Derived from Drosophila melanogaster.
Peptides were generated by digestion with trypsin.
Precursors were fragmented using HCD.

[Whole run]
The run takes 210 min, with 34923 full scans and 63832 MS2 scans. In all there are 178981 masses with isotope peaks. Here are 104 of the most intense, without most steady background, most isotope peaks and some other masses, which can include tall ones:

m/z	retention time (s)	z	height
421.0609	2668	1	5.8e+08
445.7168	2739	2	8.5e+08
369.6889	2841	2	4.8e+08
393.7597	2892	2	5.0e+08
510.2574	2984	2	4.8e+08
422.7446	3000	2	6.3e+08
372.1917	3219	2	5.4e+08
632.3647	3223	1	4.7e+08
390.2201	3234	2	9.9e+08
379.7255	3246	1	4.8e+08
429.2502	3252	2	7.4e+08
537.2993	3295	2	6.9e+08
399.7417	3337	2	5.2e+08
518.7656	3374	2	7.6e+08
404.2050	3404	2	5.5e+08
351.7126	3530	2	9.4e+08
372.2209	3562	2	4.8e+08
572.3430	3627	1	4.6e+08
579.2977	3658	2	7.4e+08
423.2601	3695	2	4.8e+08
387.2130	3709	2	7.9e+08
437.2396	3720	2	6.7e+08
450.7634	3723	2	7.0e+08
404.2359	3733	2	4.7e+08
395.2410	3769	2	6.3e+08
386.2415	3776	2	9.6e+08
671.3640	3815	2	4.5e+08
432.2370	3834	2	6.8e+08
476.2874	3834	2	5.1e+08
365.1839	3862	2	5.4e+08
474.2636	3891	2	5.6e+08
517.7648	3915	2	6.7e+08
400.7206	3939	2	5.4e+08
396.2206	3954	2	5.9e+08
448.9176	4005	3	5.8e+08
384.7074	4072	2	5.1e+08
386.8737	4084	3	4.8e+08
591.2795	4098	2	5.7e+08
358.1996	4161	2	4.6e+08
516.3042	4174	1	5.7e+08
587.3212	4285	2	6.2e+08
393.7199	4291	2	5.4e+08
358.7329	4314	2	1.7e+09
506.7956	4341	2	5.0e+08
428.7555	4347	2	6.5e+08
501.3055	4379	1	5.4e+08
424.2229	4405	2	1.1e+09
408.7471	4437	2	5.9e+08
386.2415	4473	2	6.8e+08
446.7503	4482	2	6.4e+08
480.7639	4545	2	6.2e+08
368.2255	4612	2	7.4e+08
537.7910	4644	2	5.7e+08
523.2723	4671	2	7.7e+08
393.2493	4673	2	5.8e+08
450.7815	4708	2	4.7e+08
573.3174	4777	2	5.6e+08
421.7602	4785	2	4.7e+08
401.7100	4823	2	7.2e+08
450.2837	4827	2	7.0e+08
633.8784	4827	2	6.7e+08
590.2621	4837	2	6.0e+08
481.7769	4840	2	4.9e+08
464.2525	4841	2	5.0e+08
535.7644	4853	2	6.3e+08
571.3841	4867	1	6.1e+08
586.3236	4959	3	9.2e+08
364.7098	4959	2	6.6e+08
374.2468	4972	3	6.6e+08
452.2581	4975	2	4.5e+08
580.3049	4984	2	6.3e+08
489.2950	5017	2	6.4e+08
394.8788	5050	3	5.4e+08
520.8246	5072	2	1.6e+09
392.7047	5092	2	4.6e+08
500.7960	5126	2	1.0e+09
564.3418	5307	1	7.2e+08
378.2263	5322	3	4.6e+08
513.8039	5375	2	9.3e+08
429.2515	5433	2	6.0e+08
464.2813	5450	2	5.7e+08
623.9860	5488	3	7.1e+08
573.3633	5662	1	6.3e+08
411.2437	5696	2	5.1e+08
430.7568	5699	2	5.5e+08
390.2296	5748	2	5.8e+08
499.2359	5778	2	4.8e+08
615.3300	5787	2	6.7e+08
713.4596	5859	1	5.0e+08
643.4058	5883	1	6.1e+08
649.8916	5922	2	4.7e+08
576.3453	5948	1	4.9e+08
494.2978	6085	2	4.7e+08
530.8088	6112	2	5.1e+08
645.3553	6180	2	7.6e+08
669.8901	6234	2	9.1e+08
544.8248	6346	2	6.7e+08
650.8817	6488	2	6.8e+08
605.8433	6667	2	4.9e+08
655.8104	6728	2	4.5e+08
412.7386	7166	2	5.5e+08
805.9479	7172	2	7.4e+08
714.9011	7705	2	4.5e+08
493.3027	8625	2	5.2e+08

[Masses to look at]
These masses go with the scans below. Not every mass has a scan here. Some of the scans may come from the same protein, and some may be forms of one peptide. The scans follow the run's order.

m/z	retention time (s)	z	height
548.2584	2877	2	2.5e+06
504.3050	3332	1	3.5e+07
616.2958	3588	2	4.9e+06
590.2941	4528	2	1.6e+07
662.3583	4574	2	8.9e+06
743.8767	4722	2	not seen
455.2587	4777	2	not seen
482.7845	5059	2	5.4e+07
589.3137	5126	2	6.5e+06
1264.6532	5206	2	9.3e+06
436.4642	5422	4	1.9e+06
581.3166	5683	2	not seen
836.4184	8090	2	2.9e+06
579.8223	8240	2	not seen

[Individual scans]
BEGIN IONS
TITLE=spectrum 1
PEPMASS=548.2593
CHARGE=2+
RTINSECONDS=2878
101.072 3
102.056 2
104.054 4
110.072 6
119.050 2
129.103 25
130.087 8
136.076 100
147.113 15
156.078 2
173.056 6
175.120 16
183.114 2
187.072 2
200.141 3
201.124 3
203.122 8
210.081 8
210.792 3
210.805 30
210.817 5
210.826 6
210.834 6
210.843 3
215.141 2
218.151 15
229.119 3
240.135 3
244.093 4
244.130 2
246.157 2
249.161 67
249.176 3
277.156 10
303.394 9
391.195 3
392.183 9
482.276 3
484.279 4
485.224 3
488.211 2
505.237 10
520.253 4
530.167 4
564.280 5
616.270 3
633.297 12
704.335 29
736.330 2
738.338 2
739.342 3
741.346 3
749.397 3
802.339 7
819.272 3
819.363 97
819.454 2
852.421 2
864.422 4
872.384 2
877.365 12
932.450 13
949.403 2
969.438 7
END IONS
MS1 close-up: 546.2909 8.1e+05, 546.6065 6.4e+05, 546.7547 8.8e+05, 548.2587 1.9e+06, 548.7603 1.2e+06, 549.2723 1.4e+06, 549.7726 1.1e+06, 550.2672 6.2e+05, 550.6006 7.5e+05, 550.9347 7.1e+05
Assigned peaks:
m/z 175.12: y1
m/z 391.20: y3
m/z 505.24: y4
m/z 633.30: y5
m/z 704.34: y6
m/z 819.36: y7
m/z 932.45: y8
m/z 277.16: b2
m/z 392.18: b3
m/z 488.21: y4-NH3
m/z 616.27: y5-NH3
m/z 802.34: y7-NH3
m/z 249.16: a2
m/z 187.07: internal DA
m/z 201.12: internal LD-CO
m/z 229.12: internal LD
m/z 101.07: immonium Q
m/z 102.06: immonium E
m/z 136.08: immonium Y
Interpretation: YLDAQNSER (99%)
From: leucine--tRNA ligase (LeuRS-m, Q9VZ82)

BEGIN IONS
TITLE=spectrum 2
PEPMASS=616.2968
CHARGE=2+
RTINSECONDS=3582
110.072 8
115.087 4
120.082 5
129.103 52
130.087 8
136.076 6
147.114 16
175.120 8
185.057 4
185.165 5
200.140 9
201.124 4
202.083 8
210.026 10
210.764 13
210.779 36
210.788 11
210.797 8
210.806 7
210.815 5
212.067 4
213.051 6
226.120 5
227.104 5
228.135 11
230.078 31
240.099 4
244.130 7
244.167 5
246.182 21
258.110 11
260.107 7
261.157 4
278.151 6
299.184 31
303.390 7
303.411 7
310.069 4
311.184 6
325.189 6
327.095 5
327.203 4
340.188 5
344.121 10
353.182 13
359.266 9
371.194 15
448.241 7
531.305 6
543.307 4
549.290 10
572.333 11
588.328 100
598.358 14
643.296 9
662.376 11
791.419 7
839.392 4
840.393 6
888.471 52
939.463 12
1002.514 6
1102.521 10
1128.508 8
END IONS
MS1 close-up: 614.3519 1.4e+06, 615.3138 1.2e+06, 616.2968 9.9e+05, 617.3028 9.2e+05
Assigned peaks:
m/z 147.11: y1
m/z 246.18: y2
m/z 448.24: y4
m/z 549.29: y5
m/z 662.38: y6
m/z 791.42: y7
m/z 888.47: y8
m/z 1002.51: y9
m/z 230.08: b2
m/z 344.12: b3
m/z 129.10: y1-H2O
m/z 130.09: y1-NH3
m/z 212.07: b2-H2O
m/z 213.05: b2-NH3
m/z 327.10: b3-NH3
m/z 202.08: a2
m/z 340.19: internal PEL
m/z 643.30: internal PELTSD
Interpretation: NDNPELTSDVK (99%)
From: leucine--tRNA ligase (LeuRS-m, Q9VZ82)

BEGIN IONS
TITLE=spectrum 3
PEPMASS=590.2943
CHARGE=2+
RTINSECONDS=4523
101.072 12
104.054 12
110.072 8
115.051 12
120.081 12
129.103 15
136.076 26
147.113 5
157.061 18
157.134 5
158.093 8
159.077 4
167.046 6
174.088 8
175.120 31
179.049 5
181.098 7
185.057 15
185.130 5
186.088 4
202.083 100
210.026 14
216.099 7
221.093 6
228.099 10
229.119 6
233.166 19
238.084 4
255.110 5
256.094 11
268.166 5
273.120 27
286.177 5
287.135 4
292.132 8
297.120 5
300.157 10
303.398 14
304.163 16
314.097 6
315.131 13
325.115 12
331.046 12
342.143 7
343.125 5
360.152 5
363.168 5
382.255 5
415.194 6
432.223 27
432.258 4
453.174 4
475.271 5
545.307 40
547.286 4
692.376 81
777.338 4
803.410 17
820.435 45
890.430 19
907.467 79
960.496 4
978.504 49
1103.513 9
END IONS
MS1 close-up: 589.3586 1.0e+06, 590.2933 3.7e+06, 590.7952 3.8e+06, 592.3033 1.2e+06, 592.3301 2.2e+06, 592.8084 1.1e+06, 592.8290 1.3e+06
Assigned peaks:
m/z 175.12: y1
m/z 304.16: y2
m/z 432.22: y3
m/z 545.31: y4
m/z 692.38: y5
m/z 820.44: y6
m/z 907.47: y7
m/z 978.50: y8
m/z 202.08: b2
m/z 273.12: b3
m/z 360.15: b4
m/z 158.09: y1-NH3
m/z 287.14: y2-NH3
m/z 415.19: y3-NH3
m/z 803.41: y6-NH3
m/z 960.50: y8-H2O
m/z 185.06: b2-NH3
m/z 255.11: b3-H2O
m/z 256.09: b3-NH3
m/z 342.14: b4-H2O
m/z 343.13: b4-NH3
m/z 174.09: a2
m/z 159.08: internal AS
m/z 186.09: internal NA
m/z 216.10: internal SQ
m/z 363.17: internal SQF
m/z 101.07: immonium Q
m/z 120.08: immonium F
Interpretation: SNASQFLQER (99%)
From: Catalase (Cat, P17336)

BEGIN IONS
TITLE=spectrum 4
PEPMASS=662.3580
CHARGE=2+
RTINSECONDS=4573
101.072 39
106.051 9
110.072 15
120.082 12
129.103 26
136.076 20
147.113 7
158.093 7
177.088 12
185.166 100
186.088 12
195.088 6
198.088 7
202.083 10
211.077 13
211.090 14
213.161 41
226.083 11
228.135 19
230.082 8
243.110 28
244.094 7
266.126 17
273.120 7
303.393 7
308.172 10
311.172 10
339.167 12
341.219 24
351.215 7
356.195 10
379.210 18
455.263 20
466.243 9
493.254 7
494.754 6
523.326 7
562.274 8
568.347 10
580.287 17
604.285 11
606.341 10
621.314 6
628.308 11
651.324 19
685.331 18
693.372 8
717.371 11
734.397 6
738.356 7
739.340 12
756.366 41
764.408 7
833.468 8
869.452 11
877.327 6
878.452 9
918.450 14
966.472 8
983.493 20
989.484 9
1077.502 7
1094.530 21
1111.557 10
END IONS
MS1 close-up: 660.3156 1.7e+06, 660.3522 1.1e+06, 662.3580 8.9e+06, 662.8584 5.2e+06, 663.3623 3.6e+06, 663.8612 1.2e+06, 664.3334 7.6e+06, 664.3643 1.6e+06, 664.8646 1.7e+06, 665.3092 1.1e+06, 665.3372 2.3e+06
Assigned peaks:
m/z 106.05: y1
m/z 177.09: y2
m/z 628.31: y6
m/z 685.33: y7
m/z 756.37: y8
m/z 869.45: y9
m/z 983.49: y10
m/z 1111.56: y11
m/z 213.16: b2
m/z 341.22: b3
m/z 455.26: b4
m/z 568.35: b5
m/z 833.47: b8
m/z 273.12: y3-H2O
m/z 738.36: y8-H2O
m/z 739.34: y8-NH3
m/z 966.47: y10-NH3
m/z 1094.53: y11-NH3
m/z 185.17: a2
m/z 158.09: internal NA-CO
m/z 186.09: internal NA
m/z 195.09: internal GH
m/z 202.08: internal SN
m/z 228.14: internal VQ
m/z 243.11: internal QN
m/z 266.13: internal AGH
m/z 308.17: internal GHL
m/z 356.20: internal QNI
m/z 379.21: internal IAGH
m/z 101.07: immonium Q
m/z 110.07: immonium H
Interpretation: LVQNIAGHLSNAS (99%)
From: Catalase (Cat, P17336)

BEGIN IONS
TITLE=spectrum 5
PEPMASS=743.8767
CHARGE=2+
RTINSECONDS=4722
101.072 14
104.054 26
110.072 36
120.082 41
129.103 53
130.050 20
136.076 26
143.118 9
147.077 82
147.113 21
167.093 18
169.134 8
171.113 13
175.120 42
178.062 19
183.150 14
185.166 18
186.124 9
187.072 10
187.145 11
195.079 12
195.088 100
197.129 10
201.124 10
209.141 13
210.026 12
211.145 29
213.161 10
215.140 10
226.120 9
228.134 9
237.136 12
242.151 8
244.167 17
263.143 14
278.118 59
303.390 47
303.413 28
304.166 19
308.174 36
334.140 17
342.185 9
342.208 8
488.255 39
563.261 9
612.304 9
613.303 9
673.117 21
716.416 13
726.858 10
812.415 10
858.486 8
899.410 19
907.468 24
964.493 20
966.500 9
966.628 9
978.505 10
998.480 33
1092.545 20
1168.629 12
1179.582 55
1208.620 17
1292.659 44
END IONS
Compared with scan 3, this peptide measures about 307.16 Da heavier. Shared peaks include scan 3's y1, y2, y7 and y8.
Assigned peaks:
m/z 175.12: y1
m/z 304.17: y2
m/z 907.47: y7
m/z 978.51: y8
m/z 1092.55: y9
m/z 1179.58: y10
m/z 1292.66: y11
m/z 195.09: b2
m/z 308.17: b3
m/z 563.26: b6-NH3
m/z 167.09: a2
m/z 101.07: immonium Q
m/z 110.07: immonium H
m/z 120.08: immonium F
Interpretation: GHLSNASQFLQER (99%)
From: Catalase (Cat, P17336)

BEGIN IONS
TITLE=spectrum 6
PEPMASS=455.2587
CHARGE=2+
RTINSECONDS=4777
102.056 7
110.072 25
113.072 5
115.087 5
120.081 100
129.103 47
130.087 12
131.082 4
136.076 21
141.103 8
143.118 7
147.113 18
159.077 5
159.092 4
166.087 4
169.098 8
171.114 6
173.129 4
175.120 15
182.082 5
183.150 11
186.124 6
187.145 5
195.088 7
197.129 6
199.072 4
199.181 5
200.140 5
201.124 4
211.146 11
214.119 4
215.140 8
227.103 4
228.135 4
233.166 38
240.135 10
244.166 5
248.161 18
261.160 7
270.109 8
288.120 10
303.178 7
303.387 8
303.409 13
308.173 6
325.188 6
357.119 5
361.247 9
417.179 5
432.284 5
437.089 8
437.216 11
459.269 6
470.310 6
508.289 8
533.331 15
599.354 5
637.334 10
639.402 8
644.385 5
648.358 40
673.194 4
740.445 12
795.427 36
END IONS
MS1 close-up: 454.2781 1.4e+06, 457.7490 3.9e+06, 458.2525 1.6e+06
Assigned peaks:
m/z 147.11: y1
m/z 248.16: y2
m/z 361.25: y3
m/z 432.28: y4
m/z 533.33: y5
m/z 648.36: y6
m/z 795.43: y7
m/z 261.16: b2
m/z 129.10: y1-H2O
m/z 130.09: y1-NH3
m/z 233.17: a2
m/z 187.15: internal LT-CO
m/z 197.13: internal LT-H2O
m/z 215.14: internal LT
m/z 270.11: internal DTA-H2O
m/z 288.12: internal DTA
m/z 120.08: immonium F
Interpretation: IFDTALTK selected as M+1 (90%)
From: leucine--tRNA ligase (LeuRS-m, Q9VZ82)

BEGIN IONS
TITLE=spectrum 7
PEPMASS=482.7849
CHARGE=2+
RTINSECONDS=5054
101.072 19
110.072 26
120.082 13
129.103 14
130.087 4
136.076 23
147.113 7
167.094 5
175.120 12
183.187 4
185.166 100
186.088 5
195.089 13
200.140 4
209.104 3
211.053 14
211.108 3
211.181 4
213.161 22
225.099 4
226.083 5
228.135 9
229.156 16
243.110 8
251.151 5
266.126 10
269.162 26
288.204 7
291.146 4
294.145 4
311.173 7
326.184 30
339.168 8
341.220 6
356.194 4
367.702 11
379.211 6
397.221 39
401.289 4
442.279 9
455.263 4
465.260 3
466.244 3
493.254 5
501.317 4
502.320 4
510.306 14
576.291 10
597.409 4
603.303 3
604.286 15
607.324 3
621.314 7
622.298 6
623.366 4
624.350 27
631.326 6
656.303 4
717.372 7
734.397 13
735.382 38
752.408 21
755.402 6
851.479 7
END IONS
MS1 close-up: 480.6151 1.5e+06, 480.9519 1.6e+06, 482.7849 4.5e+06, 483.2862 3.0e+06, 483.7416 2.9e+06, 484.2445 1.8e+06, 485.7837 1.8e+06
Compared with scan 4, this peptide measures about 359.15 Da lighter. The peaks in common include that scan's b2, b3 and b4. Shifted by that mass: scan 4's y6 to 269.16 (y2 here), y7 to 326.18 (y3 here), y8 to 397.22 (y4 here), y9 to 510.31 (y5 here), y10 to 624.35 (y6 here).
Assigned peaks:
m/z 269.16: y2
m/z 326.18: y3
m/z 397.22: y4
m/z 510.31: y5
m/z 624.35: y6
m/z 752.41: y7
m/z 851.48: y8
m/z 213.16: b2
m/z 341.22: b3
m/z 455.26: b4
m/z 251.15: y2-H2O
m/z 379.21: y4-H2O
m/z 607.32: y6-NH3
m/z 735.38: y7-NH3
m/z 185.17: a2
m/z 167.09: internal GH-CO
m/z 195.09: internal GH
m/z 200.14: internal VQ-CO
m/z 228.14: internal VQ
m/z 243.11: internal QN
m/z 266.13: internal AGH
m/z 356.19: internal QNI
m/z 101.07: immonium Q
m/z 110.07: immonium H
Interpretation: LVQNIAGHL (99%)
From: Catalase (Cat, P17336)

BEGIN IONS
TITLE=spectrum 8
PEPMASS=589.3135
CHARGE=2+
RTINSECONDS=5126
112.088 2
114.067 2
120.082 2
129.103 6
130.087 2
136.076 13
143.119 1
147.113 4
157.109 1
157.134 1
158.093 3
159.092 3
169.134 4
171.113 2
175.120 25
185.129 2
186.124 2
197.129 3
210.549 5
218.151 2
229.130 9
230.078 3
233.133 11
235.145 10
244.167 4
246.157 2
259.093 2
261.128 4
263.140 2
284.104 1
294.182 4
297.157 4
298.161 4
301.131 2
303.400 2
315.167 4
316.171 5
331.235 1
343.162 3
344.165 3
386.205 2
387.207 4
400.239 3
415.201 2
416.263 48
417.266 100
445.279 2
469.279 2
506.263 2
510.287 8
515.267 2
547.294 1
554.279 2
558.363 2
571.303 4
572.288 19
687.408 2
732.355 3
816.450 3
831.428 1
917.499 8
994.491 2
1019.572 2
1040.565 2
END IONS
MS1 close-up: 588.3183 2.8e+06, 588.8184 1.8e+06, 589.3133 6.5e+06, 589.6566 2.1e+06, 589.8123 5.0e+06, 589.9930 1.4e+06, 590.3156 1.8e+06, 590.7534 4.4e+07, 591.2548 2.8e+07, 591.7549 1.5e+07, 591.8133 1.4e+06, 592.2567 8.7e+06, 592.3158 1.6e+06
Assigned peaks:
m/z 147.11: y1
m/z 218.15: y2
m/z 331.24: y3
m/z 445.28: y4
m/z 558.36: y5
m/z 687.41: y6
m/z 816.45: y7
m/z 917.50: y8
m/z 261.13: b2
m/z 129.10: y1-H2O
m/z 130.09: y1-NH3
m/z 197.13: b2-CH4SO
m/z 344.17: b3-H2O
m/z 233.13: a2
Interpretation: M[Oxidation]LTEELNLAK (90%)
From: Catalase (Cat, P17336)

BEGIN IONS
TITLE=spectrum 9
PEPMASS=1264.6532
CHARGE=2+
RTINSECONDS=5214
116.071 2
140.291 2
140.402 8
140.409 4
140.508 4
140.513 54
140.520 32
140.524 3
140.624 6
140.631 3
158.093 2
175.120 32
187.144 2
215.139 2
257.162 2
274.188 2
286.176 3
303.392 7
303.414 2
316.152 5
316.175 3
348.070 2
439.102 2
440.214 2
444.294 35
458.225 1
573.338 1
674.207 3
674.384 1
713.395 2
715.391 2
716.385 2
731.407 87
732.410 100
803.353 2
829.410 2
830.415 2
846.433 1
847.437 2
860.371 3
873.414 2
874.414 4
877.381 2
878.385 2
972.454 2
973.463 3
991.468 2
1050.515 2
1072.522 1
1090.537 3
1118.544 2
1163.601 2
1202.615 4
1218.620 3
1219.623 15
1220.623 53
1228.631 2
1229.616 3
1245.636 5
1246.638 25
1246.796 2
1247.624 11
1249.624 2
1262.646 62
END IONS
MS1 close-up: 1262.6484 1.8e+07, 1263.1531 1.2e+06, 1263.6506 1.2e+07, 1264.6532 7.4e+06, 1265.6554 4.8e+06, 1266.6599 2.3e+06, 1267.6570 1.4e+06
Assigned peaks: no ion series assigned
Interpretation: no confident match

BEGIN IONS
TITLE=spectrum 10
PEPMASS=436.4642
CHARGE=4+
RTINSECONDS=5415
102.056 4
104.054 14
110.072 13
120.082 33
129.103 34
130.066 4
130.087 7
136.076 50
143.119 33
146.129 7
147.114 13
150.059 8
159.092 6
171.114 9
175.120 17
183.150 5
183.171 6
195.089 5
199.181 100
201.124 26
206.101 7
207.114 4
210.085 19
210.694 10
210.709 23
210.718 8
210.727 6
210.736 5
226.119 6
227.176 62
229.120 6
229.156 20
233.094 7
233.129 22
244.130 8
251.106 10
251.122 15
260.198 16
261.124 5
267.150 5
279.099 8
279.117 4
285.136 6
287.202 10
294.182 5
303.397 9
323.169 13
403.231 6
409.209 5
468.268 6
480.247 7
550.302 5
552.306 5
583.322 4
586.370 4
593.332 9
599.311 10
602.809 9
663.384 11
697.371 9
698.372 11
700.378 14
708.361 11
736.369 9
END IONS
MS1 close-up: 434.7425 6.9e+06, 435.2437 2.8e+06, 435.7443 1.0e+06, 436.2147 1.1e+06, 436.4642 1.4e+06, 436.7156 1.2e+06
Assigned peaks:
m/z 175.12: y1
m/z 468.27: y4
m/z 599.31: y5
m/z 736.37: y6
m/z 602.81: y11++
m/z 279.12: b2
m/z 251.12: a2
m/z 104.05: immonium M
m/z 110.07: immonium H
m/z 120.08: immonium F
m/z 136.08: immonium Y
Interpretation: MFPYPSGNLHMGHVR (85%); alternatively something unlisted (15%)
From: leucine--tRNA ligase (LeuRS-m, Q9VZ82)

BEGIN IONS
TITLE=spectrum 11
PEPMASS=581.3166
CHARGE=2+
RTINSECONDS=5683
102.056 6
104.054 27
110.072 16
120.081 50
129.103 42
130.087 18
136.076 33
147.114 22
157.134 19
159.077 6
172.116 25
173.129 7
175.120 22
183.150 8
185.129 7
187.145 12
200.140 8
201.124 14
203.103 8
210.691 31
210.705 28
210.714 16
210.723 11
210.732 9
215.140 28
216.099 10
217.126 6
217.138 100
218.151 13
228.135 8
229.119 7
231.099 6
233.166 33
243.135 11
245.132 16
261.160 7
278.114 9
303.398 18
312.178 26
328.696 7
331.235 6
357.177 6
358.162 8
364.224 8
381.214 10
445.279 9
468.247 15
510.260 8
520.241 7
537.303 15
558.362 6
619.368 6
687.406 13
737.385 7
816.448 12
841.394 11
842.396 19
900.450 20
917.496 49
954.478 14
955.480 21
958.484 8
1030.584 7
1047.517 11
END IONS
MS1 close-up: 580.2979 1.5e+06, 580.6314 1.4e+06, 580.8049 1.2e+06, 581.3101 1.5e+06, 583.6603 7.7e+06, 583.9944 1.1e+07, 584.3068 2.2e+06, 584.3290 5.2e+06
Relative to scan 8, the neutral mass is about 15.99 Da lighter. Shared peaks include that scan's y1, y2, y3, y4, y5, y6, y7 and y8. Moved by the same mass: that scan's b2 to 245.13.
Assigned peaks:
m/z 147.11: y1
m/z 218.15: y2
m/z 331.24: y3
m/z 445.28: y4
m/z 558.36: y5
m/z 687.41: y6
m/z 816.45: y7
m/z 917.50: y8
m/z 1030.58: y9
m/z 245.13: b2
m/z 129.10: y1-H2O
m/z 130.09: y1-NH3
m/z 200.14: y2-H2O
m/z 201.12: y2-NH3
m/z 217.14: a2
m/z 357.18: internal ELN
m/z 102.06: immonium E
m/z 104.05: immonium M
Interpretation: MLTEELNLAK (99%)
From: Catalase (Cat, P17336)

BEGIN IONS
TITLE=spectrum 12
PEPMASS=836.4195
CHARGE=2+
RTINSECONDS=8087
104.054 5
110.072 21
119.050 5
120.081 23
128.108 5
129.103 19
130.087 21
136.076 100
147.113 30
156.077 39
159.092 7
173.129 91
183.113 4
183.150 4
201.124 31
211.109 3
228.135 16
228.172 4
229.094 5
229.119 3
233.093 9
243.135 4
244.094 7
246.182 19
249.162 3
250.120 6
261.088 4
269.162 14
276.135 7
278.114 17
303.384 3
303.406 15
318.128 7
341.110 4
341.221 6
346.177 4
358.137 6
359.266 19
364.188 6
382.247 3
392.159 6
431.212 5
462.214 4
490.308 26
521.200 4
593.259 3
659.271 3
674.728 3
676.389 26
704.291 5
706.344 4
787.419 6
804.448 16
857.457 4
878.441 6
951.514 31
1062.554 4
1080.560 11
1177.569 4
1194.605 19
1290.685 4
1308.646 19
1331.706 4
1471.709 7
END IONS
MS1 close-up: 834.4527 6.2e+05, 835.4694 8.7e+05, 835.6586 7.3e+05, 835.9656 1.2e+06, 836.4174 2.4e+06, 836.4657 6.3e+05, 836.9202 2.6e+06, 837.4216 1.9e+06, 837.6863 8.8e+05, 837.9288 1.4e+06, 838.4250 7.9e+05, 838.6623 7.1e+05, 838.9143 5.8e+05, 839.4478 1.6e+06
Assigned peaks:
m/z 147.11: y1
m/z 246.18: y2
m/z 359.27: y3
m/z 490.31: y4
m/z 676.39: y5
m/z 804.45: y6
m/z 951.51: y7
m/z 1080.56: y8
m/z 1194.61: y9
m/z 1308.65: y10
m/z 1471.71: y11
m/z 201.12: b2
m/z 364.19: b3
m/z 129.10: y1-H2O
m/z 130.09: y1-NH3
m/z 228.17: y2-H2O
m/z 787.42: y6-NH3
m/z 1062.55: y8-H2O
m/z 1177.57: y9-NH3
m/z 183.11: b2-H2O
m/z 346.18: b3-H2O
m/z 704.29: b6-NH3
m/z 173.13: a2
m/z 229.09: internal NN
m/z 244.09: internal NE
m/z 250.12: internal YN-CO
m/z 276.14: internal FQ
m/z 278.11: internal YN
m/z 318.13: internal WM
m/z 358.14: internal NNE
m/z 392.16: internal YNN
m/z 431.21: internal WML
m/z 462.21: internal FQW
m/z 521.20: internal YNNE
m/z 593.26: internal FQWM
m/z 104.05: immonium M
m/z 120.08: immonium F
m/z 136.08: immonium Y
m/z 159.09: immonium W
Interpretation: SIYNNEFQWMLVK (99%)
From: GEO13367p1 (Tom6, Q6IGW6)

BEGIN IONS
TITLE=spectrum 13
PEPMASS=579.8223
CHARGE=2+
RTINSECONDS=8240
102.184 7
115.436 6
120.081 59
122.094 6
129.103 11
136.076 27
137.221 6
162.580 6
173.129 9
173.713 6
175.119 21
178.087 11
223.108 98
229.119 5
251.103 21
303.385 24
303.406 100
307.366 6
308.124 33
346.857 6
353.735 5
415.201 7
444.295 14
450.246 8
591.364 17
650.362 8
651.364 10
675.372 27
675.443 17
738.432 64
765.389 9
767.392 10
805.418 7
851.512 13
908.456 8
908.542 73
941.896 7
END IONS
Assigned peaks:
m/z 175.12: y1
m/z 444.30: y4
m/z 591.36: y5
m/z 738.43: y6
m/z 851.51: y7
m/z 908.54: y8
m/z 251.10: b2
m/z 308.12: b3
m/z 223.11: a2
m/z 120.08: immonium F
m/z 136.08: immonium Y
Interpretation: SYGLFFLGVR (99%)
From: GEO13367p1 (Tom6, Q6IGW6)

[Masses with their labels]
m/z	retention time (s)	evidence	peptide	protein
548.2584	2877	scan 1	YLDAQNSER	LeuRS-m
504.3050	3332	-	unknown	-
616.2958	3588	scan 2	NDNPELTSDVK	LeuRS-m
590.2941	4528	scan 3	SNASQFLQER	Cat
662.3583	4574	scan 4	LVQNIAGHLSNAS	Cat
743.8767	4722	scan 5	GHLSNASQFLQER	Cat
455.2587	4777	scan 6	IFDTALTK selected as M+1	LeuRS-m
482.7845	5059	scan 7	LVQNIAGHL	Cat
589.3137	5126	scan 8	M[Oxidation]LTEELNLAK	Cat
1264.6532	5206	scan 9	unknown	-
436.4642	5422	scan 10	MFPYPSGNLHMGHVR	LeuRS-m
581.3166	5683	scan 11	MLTEELNLAK	Cat
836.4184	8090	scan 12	SIYNNEFQWMLVK	Tom6
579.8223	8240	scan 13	SYGLFFLGVR	Tom6

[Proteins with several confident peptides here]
- Scans 1, 2, 6 and 10: 4 peptides of leucine--tRNA ligase (LeuRS-m, Q9VZ82). These scans cover residues 29-39, 69-83 and 475-491 of its 869 residues.
- Scans 3, 4, 5, 7, 8 and 11: 5 peptides of Catalase (Cat, P17336). These scans cover residues 460-478 and 493-502 of its 506 residues.
- Scans 12 and 13: 2 peptides of GEO13367p1 (Tom6, Q6IGW6). These scans cover residues 13-35 of its 52 residues.